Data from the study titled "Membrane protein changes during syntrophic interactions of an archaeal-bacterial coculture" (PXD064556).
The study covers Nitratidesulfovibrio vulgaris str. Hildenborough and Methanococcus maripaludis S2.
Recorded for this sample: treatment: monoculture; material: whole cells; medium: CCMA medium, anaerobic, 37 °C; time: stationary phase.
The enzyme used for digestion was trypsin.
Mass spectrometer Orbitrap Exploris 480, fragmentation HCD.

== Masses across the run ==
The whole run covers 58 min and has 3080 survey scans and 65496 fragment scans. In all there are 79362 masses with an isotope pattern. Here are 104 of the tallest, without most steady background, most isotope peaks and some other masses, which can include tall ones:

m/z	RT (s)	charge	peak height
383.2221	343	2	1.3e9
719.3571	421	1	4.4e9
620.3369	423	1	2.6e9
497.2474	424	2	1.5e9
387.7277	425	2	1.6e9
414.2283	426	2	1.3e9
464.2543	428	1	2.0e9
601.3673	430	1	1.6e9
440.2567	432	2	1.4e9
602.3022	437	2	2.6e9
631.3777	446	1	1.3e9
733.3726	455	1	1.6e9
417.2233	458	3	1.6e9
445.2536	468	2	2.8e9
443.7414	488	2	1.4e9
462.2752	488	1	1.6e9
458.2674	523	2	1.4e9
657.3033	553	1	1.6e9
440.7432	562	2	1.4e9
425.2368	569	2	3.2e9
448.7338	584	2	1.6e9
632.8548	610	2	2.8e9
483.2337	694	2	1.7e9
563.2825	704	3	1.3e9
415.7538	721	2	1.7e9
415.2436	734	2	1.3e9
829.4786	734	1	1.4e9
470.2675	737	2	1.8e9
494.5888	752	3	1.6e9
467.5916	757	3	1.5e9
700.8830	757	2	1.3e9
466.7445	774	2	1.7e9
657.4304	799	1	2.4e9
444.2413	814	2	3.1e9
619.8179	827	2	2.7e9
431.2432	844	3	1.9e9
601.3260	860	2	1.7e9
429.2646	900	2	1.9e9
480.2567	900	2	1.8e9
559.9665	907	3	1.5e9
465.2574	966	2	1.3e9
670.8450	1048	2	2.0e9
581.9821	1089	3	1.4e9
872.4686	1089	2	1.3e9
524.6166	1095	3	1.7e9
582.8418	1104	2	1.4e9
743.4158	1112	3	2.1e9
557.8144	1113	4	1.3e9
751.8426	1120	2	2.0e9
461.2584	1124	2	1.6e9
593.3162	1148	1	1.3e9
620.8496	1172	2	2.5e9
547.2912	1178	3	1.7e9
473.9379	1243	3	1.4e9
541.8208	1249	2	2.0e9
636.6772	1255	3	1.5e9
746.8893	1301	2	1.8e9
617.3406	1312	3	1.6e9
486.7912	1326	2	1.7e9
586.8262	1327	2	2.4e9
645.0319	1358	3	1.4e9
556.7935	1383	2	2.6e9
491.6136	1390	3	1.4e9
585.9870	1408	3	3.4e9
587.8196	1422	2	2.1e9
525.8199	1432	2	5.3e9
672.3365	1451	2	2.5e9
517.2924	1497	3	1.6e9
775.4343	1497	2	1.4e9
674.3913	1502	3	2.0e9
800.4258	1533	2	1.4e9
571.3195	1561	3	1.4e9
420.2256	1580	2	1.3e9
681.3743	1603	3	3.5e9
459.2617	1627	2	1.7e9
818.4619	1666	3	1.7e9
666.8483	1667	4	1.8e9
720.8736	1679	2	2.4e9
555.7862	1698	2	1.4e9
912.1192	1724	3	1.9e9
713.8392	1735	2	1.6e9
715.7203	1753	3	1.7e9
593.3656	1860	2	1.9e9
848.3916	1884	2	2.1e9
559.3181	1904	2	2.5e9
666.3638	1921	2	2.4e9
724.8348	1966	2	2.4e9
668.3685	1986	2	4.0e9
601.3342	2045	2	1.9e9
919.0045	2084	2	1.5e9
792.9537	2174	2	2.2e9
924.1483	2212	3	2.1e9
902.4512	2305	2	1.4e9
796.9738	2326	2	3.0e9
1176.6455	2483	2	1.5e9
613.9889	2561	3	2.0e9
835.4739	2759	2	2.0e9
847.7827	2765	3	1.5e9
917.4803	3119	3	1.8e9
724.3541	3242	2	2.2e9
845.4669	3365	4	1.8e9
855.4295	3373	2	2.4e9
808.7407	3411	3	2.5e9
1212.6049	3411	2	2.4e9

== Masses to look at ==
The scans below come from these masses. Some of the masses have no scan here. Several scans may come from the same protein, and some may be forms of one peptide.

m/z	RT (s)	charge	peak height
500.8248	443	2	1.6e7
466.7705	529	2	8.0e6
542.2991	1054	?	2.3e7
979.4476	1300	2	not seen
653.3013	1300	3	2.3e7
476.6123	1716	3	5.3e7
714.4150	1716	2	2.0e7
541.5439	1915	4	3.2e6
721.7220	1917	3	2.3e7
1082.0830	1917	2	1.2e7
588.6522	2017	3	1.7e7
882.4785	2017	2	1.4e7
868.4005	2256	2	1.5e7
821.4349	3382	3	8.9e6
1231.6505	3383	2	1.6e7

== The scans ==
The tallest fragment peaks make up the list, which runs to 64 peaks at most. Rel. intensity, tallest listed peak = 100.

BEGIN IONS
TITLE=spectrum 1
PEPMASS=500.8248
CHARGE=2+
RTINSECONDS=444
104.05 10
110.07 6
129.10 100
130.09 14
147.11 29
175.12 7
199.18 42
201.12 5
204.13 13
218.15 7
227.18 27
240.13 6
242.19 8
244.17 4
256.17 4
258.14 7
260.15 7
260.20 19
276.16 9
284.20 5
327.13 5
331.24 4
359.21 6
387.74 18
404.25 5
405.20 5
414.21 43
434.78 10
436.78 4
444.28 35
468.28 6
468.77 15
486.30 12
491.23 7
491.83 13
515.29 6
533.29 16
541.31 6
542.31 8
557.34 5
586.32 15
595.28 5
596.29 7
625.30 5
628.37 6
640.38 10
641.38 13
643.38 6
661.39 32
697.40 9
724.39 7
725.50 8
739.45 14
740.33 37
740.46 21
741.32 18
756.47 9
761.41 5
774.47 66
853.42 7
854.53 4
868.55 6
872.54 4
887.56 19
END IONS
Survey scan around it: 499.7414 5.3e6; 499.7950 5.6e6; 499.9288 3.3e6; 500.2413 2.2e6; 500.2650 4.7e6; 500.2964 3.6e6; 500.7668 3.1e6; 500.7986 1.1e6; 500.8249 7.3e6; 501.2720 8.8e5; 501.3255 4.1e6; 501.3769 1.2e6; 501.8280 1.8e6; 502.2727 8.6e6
Peak annotations:
- y1+, 147.11
- y2+, 276.16
- y3+, 405.20
- y4+, 533.29
- y5+, 661.39
- y6+, 774.47
- y6++, 387.74
- y7+, 887.56
- y7++, 444.28
- b2+, 227.18
- b7+, 854.53
- y1-H2O+, 129.10
- y1-NH3+, 130.09
- y2-H2O+, 258.14
- y5-H2O+, 643.38
- y6-H2O+, 756.47
- a2+, 199.18
- IK internal, 242.19
Best candidate: ILIKKEEK (confidence 0.99)
Likely also present: MKVVHTVGK, charge 2, m/z 499.80; its peaks: y2+ 204.13, b2+ 260.15, b3+ 359.21, y4+ 404.25, y5+ 541.31, y6+ 640.38, y7+ 739.45

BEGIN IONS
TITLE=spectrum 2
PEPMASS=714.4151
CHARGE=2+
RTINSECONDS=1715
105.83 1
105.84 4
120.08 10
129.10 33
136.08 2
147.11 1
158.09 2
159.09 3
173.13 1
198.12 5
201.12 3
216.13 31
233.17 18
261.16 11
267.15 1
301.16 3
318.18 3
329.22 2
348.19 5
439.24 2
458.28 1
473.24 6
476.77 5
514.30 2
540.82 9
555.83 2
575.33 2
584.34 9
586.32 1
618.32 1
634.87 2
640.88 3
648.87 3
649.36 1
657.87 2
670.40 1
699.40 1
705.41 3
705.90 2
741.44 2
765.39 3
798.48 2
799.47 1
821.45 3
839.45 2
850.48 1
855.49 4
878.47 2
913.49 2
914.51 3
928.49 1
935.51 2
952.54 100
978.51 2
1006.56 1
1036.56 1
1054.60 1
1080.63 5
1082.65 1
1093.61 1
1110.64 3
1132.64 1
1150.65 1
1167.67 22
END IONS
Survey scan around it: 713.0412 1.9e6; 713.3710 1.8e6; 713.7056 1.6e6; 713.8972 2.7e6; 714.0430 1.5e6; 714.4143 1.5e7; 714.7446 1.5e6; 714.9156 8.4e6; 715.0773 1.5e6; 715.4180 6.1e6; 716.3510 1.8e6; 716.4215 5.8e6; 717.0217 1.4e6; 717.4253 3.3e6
Peak annotations:
- y2+, 318.18
- y4+, 514.30
- y5+, 670.40
- y6+, 741.44
- y7+, 855.49
- y8+, 952.54
- y8++, 476.77
- y9+, 1080.63
- y9++, 540.82
- y10+, 1167.67
- y10++, 584.34
- y11++, 640.88
- b2+, 261.16
- b3+, 348.19
- b8+, 914.51
- b10+, 1110.64
- b10++, 555.83
- b11++, 648.87
- y8-NH3+, 935.51
- y10-NH3+, 1150.65
- y10-H2O++, 575.33
- b4-H2O+, 458.28
- b10-NH3+, 1093.61
- a2+, 233.17
- a10+, 1082.65
- prec-H2O++, 705.41
- prec-NH3++, 705.90
- LS-CO internal, 173.13
- SK-H2O internal, 198.12
- LS internal, 201.12
- SK internal, 216.13
- LSK internal, 329.22
- PNAR internal, 439.24
- immonium F, 120.08
- immonium W, 159.09
Best candidate: FLSKPNARPVWL (confidence 0.99)

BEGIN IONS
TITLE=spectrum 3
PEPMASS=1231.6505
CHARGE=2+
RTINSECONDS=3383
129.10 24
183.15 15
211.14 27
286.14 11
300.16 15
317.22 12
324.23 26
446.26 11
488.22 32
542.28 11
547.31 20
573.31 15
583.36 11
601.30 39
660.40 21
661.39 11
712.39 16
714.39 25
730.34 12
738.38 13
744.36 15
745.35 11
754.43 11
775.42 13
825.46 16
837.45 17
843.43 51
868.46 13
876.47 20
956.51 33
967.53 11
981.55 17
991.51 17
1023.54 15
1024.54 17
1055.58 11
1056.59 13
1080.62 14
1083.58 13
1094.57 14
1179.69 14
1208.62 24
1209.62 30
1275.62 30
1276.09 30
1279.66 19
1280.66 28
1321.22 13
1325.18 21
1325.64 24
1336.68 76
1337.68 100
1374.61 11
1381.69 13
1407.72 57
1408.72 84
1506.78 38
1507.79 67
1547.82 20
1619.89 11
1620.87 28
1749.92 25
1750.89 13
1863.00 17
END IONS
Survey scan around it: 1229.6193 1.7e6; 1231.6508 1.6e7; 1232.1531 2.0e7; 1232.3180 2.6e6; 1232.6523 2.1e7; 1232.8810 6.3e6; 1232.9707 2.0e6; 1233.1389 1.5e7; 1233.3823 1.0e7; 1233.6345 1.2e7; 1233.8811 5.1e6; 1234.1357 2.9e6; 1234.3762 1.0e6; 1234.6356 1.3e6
Peak annotations:
- y3+, 317.22
- y4+, 446.26
- y5+, 547.31
- y6+, 660.40
- y7+, 775.42
- y8+, 876.47
- y9+, 1023.54
- y10+, 1094.57
- y11+, 1208.62
- y12+, 1279.66
- y13+, 1336.68
- y14+, 1407.72
- y15+, 1506.78
- b5+, 488.22
- b6+, 601.30
- b7+, 714.39
- b8+, 843.43
- b9+, 956.51
- b10+, 1055.58
- y1-H2O+, 129.10
- a6+, 573.31
- VGE internal, 286.14
- GEI internal, 300.16
- y9+ 13C, 1024.54
- b10+ 13C, 1056.59
- y11+ 13C, 1209.62
- y12+ 13C, 1280.66
- y13+ 13C, 1337.68
- y14+ 13C, 1408.72
- y15+ 13C, 1507.79
Best candidate: MAVGEILEIVAGANAFTDLTEGLK (confidence 0.99)

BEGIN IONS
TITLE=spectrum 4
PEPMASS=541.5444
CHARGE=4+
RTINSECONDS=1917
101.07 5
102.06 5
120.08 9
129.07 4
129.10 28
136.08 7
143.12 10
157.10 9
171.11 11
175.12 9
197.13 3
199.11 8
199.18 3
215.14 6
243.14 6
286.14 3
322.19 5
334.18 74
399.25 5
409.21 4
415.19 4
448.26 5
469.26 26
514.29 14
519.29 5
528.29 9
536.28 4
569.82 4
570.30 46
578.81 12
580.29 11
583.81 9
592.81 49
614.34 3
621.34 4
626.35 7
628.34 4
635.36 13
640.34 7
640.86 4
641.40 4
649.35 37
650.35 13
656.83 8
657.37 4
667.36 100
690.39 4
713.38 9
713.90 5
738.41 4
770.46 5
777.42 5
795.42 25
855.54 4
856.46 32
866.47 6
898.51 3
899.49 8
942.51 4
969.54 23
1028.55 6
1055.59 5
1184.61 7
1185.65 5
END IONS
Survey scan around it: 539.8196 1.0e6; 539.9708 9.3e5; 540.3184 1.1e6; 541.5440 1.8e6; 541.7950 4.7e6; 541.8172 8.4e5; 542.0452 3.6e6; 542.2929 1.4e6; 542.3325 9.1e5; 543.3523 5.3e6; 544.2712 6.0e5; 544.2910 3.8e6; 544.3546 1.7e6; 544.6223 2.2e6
Peak annotations:
- y1+, 175.12
- y2+, 322.19
- y3+, 469.26
- y4+, 570.30
- y5+, 667.36
- y5++, 334.18
- y7+, 795.42
- b2+, 157.10
- b6+, 641.40
- b10++, 528.29
- b11+, 1184.61
- b11++, 592.81
- b12++, 649.35
- b14++, 713.38
- b10-H2O++, 519.29
- b11-H2O++, 583.81
- a2+, 129.10
- AG-CO internal, 101.07
- AG internal, 129.07
- GI-CO internal, 143.12
- GI internal, 171.11
- PT internal, 199.11
- LE-CO internal, 215.14
- LE internal, 243.14
- DGI internal, 286.14
- immonium E, 102.06
- immonium F, 120.08
Best candidate: GVDKKLEDGIEIAGAPTFFR (confidence 0.99)

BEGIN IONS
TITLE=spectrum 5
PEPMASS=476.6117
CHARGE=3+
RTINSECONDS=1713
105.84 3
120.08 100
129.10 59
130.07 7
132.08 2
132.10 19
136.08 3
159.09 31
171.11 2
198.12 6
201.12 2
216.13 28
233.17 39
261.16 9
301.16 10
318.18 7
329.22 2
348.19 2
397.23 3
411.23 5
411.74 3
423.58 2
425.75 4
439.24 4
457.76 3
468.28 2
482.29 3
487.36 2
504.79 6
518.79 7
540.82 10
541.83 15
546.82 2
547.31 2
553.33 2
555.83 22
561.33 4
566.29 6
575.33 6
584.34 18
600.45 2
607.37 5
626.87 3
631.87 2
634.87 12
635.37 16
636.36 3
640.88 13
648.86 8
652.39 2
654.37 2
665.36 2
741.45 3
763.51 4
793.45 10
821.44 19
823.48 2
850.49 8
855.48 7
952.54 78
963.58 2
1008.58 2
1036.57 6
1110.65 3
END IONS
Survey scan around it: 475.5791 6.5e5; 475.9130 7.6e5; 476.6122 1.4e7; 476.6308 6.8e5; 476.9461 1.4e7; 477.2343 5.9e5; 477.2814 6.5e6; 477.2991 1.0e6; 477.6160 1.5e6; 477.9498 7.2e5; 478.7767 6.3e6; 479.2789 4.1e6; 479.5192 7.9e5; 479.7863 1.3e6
The same neutral mass as scan 2, at another charge and at about the same time. Recurring here: that scan's b10++, b11++, y2+, y7+, y8+, y9++, y10++ and y11++.
Peak annotations:
- y1+, 132.10
- y2+, 318.18
- y7+, 855.48
- y8+, 952.54
- y9++, 540.82
- y10++, 584.34
- y11++, 640.88
- b2+, 261.16
- b3+, 348.19
- b8++, 457.76
- b10+, 1110.65
- b10++, 555.83
- b11++, 648.86
- y10-H2O++, 575.33
- y11-H2O++, 631.87
- b10-H2O++, 546.82
- b10-NH3++, 547.31
- a2+, 233.17
- SK-H2O internal, 198.12
- LS internal, 201.12
- SK internal, 216.13
- LSK internal, 329.22
- PNAR internal, 439.24
- PNARPV internal, 635.37
- immonium F, 120.08
- immonium W, 159.09
Best candidate: FLSKPNARPVWL (confidence 0.99)

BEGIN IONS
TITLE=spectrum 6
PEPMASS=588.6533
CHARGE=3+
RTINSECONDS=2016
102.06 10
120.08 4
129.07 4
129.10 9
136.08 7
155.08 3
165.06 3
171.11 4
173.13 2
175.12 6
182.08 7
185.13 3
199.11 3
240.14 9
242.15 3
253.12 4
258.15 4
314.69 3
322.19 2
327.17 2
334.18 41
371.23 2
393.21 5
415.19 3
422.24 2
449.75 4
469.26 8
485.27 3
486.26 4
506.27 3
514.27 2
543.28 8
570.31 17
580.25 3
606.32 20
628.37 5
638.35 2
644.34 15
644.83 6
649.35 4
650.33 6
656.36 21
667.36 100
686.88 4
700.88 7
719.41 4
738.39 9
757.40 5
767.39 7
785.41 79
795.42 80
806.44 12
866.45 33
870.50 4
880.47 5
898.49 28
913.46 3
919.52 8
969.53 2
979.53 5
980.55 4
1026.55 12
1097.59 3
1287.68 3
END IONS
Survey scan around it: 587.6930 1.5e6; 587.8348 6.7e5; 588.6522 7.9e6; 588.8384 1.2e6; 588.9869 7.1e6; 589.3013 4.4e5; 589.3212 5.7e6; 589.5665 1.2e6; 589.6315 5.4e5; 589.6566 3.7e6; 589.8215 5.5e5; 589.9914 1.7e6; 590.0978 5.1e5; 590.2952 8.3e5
Against scan 4, the neutral mass is about 399.21 Da lighter. The peaks in common include that scan's y1+, y2+, y3+, y4+, y5+, y5++ and y7+. Moved by the same mass, divided by the ion's charge: that scan's b11+ to 785.41 (b7+ here), b11++ to 393.21 (b7++ here), b12++ to 449.75 (b8++ here).
Peak annotations:
- y1+, 175.12
- y2+, 322.19
- y3+, 469.26
- y4+, 570.31
- y5+, 667.36
- y5++, 334.18
- y6+, 738.39
- y7+, 795.42
- y8+, 866.45
- y9+, 979.53
- b3+, 371.23
- b4+, 486.26
- b5+, 543.28
- b6+, 656.36
- b7+, 785.41
- b7++, 393.21
- b8+, 898.49
- b8++, 449.75
- b9+, 969.53
- b9++, 485.27
- b10+, 1026.55
- b11+, 1097.59
- y5-H2O+, 649.35
- y5-NH3+, 650.33
- b6-H2O+, 638.35
- b7-H2O+, 767.39
- b8-H2O+, 880.47
- a6+, 628.37
- AG internal, 129.07
- GI internal, 171.11
- IA internal, 185.13
- PT internal, 199.11
- IAG internal, 242.15
- GAPT internal, 327.17
- immonium E, 102.06
- immonium F, 120.08
Best candidate: KLEDGIEIAGAPTFFR (confidence 0.95)

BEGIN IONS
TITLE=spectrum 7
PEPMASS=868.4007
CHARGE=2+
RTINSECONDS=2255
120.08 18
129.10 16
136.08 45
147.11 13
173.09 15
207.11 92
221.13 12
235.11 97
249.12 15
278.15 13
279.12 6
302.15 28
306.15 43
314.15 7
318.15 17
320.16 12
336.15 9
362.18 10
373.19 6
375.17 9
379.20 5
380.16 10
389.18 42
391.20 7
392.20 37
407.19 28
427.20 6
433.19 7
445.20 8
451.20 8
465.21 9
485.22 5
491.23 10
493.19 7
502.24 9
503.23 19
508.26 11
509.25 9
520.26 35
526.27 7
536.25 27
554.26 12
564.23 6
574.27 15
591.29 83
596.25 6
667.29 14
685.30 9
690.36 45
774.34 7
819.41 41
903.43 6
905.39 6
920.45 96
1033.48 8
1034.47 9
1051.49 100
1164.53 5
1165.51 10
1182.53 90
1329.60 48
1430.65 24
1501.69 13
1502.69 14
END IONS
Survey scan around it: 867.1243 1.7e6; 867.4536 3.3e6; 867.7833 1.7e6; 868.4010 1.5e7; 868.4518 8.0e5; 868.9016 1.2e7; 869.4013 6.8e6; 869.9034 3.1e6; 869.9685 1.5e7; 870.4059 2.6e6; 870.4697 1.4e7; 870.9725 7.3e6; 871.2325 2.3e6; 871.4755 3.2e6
Peak annotations:
- y1+, 147.11
- y2+, 278.15
- y3+, 392.20
- y4+, 520.26
- y5+, 591.29
- y6+, 690.36
- y7+, 819.41
- y8+, 920.45
- y9+, 1051.49
- y10+, 1182.53
- y11+, 1329.60
- y12+, 1430.65
- y13+, 1501.69
- b2+, 235.11
- b3+, 306.15
- b4+, 407.19
- b5+, 554.26
- b6+, 685.30
- y1-H2O+, 129.10
- y4-H2O+, 502.24
- y4-NH3+, 503.23
- y5-NH3+, 574.27
- y8-NH3+, 903.43
- y9-H2O+, 1033.48
- y9-NH3+, 1034.47
- y10-H2O+, 1164.53
- y10-NH3+, 1165.51
- b4-H2O+, 389.18
- b5-H2O+, 536.25
- b6-H2O+, 667.29
- a2+, 207.11
- a4+, 379.20
- a5+, 526.27
- AT internal, 173.09
- TF-CO internal, 221.13
- TF internal, 249.12
- FM internal, 279.12
- ATF-H2O internal, 302.15
- AQN internal, 314.15
- YAT-H2O internal, 318.15
- ATF internal, 320.16
- YAT internal, 336.15
- TFM internal, 380.16
- ATFM internal, 451.20
- immonium F, 120.08
- immonium Y, 136.08
- y13+ 13C, 1502.69
Best candidate: AYATFMMTEVAQNMK (confidence 0.99)

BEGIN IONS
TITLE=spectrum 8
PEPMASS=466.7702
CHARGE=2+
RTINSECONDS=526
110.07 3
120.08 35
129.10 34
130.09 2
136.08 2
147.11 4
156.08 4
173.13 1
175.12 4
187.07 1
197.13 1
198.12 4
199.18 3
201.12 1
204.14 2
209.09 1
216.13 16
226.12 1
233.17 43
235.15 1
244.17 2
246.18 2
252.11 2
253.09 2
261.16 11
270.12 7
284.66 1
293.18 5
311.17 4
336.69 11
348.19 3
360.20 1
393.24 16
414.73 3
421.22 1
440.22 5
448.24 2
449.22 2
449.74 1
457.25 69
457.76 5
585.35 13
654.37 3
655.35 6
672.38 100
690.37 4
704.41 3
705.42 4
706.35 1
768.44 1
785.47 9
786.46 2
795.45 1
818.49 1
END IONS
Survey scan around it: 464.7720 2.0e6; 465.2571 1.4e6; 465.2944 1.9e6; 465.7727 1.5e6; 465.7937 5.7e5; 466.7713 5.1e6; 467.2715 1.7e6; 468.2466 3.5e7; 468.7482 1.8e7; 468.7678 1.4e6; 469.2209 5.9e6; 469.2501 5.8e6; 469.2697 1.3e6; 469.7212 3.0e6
Against scan 5, the neutral mass is about 495.29 Da lighter. Shared peaks include that scan's b2+ and b3+. Moved by the same mass, divided by the ion's charge: that scan's y7+ to 360.20 (y3+ here), y8+ to 457.25 (y4+ here), y9++ to 293.18 (y5++ here), y10++ to 336.69 (y6++ here), y11++ to 393.24 (y7++ here).
Peak annotations:
- y1+, 175.12
- y3+, 360.20
- y4+, 457.25
- y5+, 585.35
- y5++, 293.18
- y6+, 672.38
- y6++, 336.69
- y7+, 785.47
- y7++, 393.24
- b2+, 261.16
- b3+, 348.19
- y4-NH3+, 440.22
- y5-NH3++, 284.66
- y6-H2O+, 654.37
- y6-NH3+, 655.35
- y7-NH3+, 768.44
- a2+, 233.17
- prec-H2O++, 457.76
- LS-CO internal, 173.13
- SK-H2O internal, 198.12
- LS internal, 201.12
- SK internal, 216.13
- immonium F, 120.08
Best candidate: FLSKPNAR (confidence 0.99)

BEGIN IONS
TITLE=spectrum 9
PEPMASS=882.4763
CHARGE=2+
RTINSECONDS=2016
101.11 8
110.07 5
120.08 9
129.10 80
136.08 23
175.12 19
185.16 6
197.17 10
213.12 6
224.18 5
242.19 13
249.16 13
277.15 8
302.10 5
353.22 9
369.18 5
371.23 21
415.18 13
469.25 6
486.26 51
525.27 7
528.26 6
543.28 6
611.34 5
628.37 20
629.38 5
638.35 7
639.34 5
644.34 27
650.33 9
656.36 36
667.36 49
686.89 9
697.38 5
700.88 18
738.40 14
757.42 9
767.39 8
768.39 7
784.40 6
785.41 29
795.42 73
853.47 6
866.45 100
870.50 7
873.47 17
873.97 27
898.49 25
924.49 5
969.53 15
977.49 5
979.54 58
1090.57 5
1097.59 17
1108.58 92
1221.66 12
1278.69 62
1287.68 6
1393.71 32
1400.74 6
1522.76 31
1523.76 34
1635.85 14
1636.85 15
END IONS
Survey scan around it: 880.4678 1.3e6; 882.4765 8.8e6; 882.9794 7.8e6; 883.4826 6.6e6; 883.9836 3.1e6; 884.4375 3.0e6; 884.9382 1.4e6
Same neutral mass as scan 6, in a different charge state and at about the same time. The peaks in common include scan 6's b11+, y1+, y3+, y5+, y6+, y7+, y8+ and y9+.
Peak annotations:
- y1+, 175.12
- y3+, 469.25
- y5+, 667.36
- y6+, 738.40
- y7+, 795.42
- y8+, 866.45
- y9+, 979.54
- y10+, 1108.58
- y11+, 1221.66
- y11++, 611.34
- y12+, 1278.69
- y13+, 1393.71
- y14+, 1522.76
- y15+, 1635.85
- b2+, 242.19
- b3+, 371.23
- b4+, 486.26
- b5+, 543.28
- b6+, 656.36
- b7+, 785.41
- b8+, 898.49
- b9+, 969.53
- b11+, 1097.59
- y5-NH3+, 650.33
- y10-H2O+, 1090.57
- b2-H2O+, 224.18
- b3-H2O+, 353.22
- b5-H2O+, 525.27
- b6-H2O+, 638.35
- b6-NH3+, 639.34
- b7-H2O+, 767.39
- b7-NH3+, 768.39
- a1+, 101.11
- a6+, 628.37
- a8+, 870.50
- prec-H2O++, 873.47
- EDG internal, 302.10
- LEDG internal, 415.18
- immonium F, 120.08
- prec-H2O++ 13C, 873.97
- y14+ 13C, 1523.76
- y15+ 13C, 1636.85
Best candidate: KLEDGIEIAGAPTFFR (confidence 0.99)

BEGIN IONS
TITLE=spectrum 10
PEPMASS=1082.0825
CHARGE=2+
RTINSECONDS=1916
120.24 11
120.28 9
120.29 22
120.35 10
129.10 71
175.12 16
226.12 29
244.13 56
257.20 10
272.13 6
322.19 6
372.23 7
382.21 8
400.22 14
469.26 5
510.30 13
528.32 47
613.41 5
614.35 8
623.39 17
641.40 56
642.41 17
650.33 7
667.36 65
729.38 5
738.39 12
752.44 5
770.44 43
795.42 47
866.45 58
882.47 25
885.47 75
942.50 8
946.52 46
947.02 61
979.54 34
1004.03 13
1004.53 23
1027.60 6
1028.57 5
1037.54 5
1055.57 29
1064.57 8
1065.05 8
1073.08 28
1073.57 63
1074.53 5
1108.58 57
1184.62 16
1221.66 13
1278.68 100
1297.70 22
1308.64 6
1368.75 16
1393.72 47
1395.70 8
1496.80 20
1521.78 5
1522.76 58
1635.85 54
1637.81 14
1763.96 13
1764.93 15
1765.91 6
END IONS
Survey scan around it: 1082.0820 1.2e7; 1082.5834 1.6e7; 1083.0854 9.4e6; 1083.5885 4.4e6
Same neutral mass as scan 4, at another charge and at about the same time. The peaks in common include scan 4's b6+, b11+, y1+, y2+, y3+, y5+ and y7+.
Peak annotations:
- y1+, 175.12
- y2+, 322.19
- y3+, 469.26
- y5+, 667.36
- y6+, 738.39
- y7+, 795.42
- y8+, 866.45
- y9+, 979.54
- y10+, 1108.58
- y11+, 1221.66
- y12+, 1278.68
- y13+, 1393.72
- y14+, 1522.76
- y15+, 1635.85
- y16++, 882.47
- y17++, 946.52
- y18++, 1004.03
- b3+, 272.13
- b4+, 400.22
- b5+, 528.32
- b6+, 641.40
- b7+, 770.44
- b8+, 885.47
- b9+, 942.50
- b10+, 1055.57
- b11+, 1184.62
- b12+, 1297.70
- b13+, 1368.75
- b15+, 1496.80
- y5-NH3+, 650.33
- b4-H2O+, 382.21
- b5-H2O+, 510.30
- b6-H2O+, 623.39
- b7-H2O+, 752.44
- a2+, 129.10
- a3+, 244.13
- a4+, 372.23
- a6+, 613.41
- prec-NH3++, 1073.57
- GAP internal, 226.12
- KK internal, 257.20
- y17++ 13C, 947.02
- y18++ 13C, 1004.53
Best candidate: GVDKKLEDGIEIAGAPTFFR (confidence 0.99)

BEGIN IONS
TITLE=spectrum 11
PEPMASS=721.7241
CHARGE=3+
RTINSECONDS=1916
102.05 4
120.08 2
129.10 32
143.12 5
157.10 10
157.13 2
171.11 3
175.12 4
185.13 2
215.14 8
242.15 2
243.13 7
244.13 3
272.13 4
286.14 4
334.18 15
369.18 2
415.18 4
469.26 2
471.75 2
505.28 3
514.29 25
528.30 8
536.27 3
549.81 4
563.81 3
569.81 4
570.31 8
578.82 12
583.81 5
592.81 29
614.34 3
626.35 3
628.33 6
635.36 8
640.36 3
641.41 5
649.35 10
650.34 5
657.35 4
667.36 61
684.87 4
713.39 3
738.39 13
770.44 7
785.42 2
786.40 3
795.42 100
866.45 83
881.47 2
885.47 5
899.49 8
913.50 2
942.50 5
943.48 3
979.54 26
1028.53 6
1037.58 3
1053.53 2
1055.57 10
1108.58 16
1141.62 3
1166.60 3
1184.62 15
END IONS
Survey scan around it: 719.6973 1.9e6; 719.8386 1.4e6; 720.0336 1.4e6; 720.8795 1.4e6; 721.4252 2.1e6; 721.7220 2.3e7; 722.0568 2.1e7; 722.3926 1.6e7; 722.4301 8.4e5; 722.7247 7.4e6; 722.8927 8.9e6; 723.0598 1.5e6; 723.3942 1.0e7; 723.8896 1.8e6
Same neutral mass as scan 10, in a different charge state and at about the same time. The peaks in common include scan 10's y1+, y3+, y5+, y6+, y7+, y8+, y9+ and y10+.
Peak annotations:
- y1+, 175.12
- y3+, 469.26
- y4+, 570.31
- y5+, 667.36
- y5++, 334.18
- y6+, 738.39
- y7+, 795.42
- y8+, 866.45
- y9+, 979.54
- y10+, 1108.58
- b2+, 157.10
- b3+, 272.13
- b6+, 641.41
- b7+, 770.44
- b8+, 885.47
- b9+, 942.50
- b9++, 471.75
- b10+, 1055.57
- b10++, 528.30
- b11+, 1184.62
- b11++, 592.81
- b12++, 649.35
- b13++, 684.87
- b14++, 713.39
- y5-NH3+, 650.34
- b10-H2O+, 1037.58
- b11-H2O+, 1166.60
- b11-H2O++, 583.81
- b12-H2O++, 640.36
- a2+, 129.10
- a3+, 244.13
- GI-CO internal, 143.12
- IA-CO internal, 157.13
- GI internal, 171.11
- IA internal, 185.13
- LE-CO internal, 215.14
- IAG internal, 242.15
- LE internal, 243.13
- DGI internal, 286.14
- LEDG internal, 415.18
- immonium E, 102.05
- immonium F, 120.08
Best candidate: GVDKKLEDGIEIAGAPTFFR (confidence 0.99)

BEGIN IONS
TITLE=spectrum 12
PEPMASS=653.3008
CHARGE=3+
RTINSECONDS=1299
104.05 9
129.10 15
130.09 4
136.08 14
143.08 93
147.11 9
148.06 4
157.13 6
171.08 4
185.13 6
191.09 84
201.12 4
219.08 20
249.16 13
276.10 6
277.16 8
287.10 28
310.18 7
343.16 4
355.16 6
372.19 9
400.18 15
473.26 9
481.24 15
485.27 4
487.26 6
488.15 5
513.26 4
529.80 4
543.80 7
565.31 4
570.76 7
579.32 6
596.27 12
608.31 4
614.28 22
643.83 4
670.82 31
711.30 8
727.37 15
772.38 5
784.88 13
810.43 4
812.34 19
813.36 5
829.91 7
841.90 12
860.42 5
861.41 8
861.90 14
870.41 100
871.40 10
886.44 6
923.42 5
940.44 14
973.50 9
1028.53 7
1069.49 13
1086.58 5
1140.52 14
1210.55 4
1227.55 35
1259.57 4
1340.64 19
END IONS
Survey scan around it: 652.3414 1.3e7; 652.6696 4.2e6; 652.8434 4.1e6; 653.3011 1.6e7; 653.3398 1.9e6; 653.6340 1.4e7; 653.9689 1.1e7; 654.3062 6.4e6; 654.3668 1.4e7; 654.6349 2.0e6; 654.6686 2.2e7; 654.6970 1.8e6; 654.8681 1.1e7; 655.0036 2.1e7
Peak annotations:
- y1+, 147.11
- y2+, 310.18
- y4+, 481.24
- y5+, 596.27
- y6+, 711.30
- y7+, 812.34
- y8+, 940.44
- y9+, 1069.49
- y10+, 1140.52
- y10++, 570.76
- y11+, 1227.55
- y11++, 614.28
- y12+, 1340.64
- y12++, 670.82
- y13++, 727.37
- y14++, 784.88
- y15++, 841.90
- y16++, 870.41
- b2+, 219.08
- b3+, 276.10
- y1-H2O+, 129.10
- y1-NH3+, 130.09
- y8-NH3+, 923.42
- y16-H2O++, 861.41
- y16-NH3++, 861.90
- b5-NH3+, 488.15
- b9-H2O+, 871.40
- a2+, 191.09
- LS internal, 201.12
- GND internal, 287.10
- NDI internal, 343.16
- GNDI internal, 400.18
- immonium M, 104.05
- immonium Y, 136.08
Best candidate: SMGNDILSAEKTDDGNYK (confidence 0.99)

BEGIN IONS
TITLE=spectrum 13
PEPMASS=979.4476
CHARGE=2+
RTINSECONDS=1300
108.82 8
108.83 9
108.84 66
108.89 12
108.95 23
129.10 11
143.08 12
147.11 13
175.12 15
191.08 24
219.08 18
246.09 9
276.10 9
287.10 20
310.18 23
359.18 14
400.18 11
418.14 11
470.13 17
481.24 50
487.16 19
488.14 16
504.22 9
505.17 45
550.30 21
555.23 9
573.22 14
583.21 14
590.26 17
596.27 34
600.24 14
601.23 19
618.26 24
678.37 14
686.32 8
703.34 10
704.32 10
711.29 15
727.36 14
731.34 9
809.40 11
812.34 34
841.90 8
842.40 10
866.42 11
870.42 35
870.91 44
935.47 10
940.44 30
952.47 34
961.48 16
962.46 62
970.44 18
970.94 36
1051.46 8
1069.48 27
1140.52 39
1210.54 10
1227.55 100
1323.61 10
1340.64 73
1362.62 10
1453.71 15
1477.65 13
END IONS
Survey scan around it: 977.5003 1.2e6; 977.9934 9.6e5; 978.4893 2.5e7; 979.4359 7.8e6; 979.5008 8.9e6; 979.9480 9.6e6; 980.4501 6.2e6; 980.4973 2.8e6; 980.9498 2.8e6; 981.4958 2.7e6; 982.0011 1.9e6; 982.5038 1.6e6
Same neutral mass as scan 12, in a different charge state and at about the same time. Recurring here: scan 12's y8+, y9+, y10+, y11+, y12+, y13++, y15++ and y16++.
Peak annotations:
- y1+, 147.11
- y2+, 310.18
- y4+, 481.24
- y5+, 596.27
- y6+, 711.29
- y7+, 812.34
- y8+, 940.44
- y9+, 1069.48
- y10+, 1140.52
- y11+, 1227.55
- y12+, 1340.64
- y13+, 1453.71
- y13++, 727.36
- y15++, 841.90
- y16++, 870.42
- b2+, 219.08
- b3+, 276.10
- b5+, 505.17
- b6+, 618.26
- b7+, 731.34
- b13+, 1362.62
- b14+, 1477.65
- y1-H2O+, 129.10
- y9-H2O+, 1051.46
- y11-NH3+, 1210.54
- y12-NH3+, 1323.61
- b5-H2O+, 487.16
- b5-NH3+, 488.14
- b6-H2O+, 600.24
- b6-NH3+, 601.23
- a2+, 191.08
- a6+, 590.26
- a7+, 703.34
- prec-H2O++, 970.44
- prec-NH3++, 970.94
- GND internal, 287.10
- GNDI internal, 400.18
- MGND internal, 418.14
- y15++ 13C, 842.40
- y16++ 13C, 870.91
Best candidate: SMGNDILSAEKTDDGNYK (confidence 0.99)

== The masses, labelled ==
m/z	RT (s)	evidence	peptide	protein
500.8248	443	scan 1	ILIKKEEK	UPF0033 domain-containing protein (Q6LWS2)
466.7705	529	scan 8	FLSKPNAR	UPF0033 domain-containing protein (Q6LWS2)
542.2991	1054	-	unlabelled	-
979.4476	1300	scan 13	SMGNDILSAEKTDDGNYK	UPF0033 domain-containing protein (Q6LWS2)
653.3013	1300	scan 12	SMGNDILSAEKTDDGNYK	UPF0033 domain-containing protein (Q6LWS2)
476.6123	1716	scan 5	FLSKPNARPVWL	UPF0033 domain-containing protein (Q6LWS2)
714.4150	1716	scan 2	FLSKPNARPVWL	UPF0033 domain-containing protein (Q6LWS2)
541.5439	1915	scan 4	GVDKKLEDGIEIAGAPTFFR	UPF0033 domain-containing protein (Q6LWS2)
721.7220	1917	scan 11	GVDKKLEDGIEIAGAPTFFR	UPF0033 domain-containing protein (Q6LWS2)
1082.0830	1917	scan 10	GVDKKLEDGIEIAGAPTFFR	UPF0033 domain-containing protein (Q6LWS2)
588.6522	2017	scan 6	KLEDGIEIAGAPTFFR	UPF0033 domain-containing protein (Q6LWS2)
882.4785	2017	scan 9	KLEDGIEIAGAPTFFR	UPF0033 domain-containing protein (Q6LWS2)
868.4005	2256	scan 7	AYATFMMTEVAQNMK	UPF0033 domain-containing protein (Q6LWS2)
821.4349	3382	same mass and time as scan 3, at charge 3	MAVGEILEIVAGANAFTDLTEGLK	UPF0033 domain-containing protein (Q6LWS2)
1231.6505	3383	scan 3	MAVGEILEIVAGANAFTDLTEGLK	UPF0033 domain-containing protein (Q6LWS2)

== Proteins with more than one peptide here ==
- Scans 1, 2, 3, 4, 5, 6, 7, 8, 9, 10, 11, 12 and 13: 8 peptides of UPF0033 domain-containing protein (MMP1634, Q6LWS2). These scans cover residues 109-158, 185-199 and 255-286 of its 286 residues.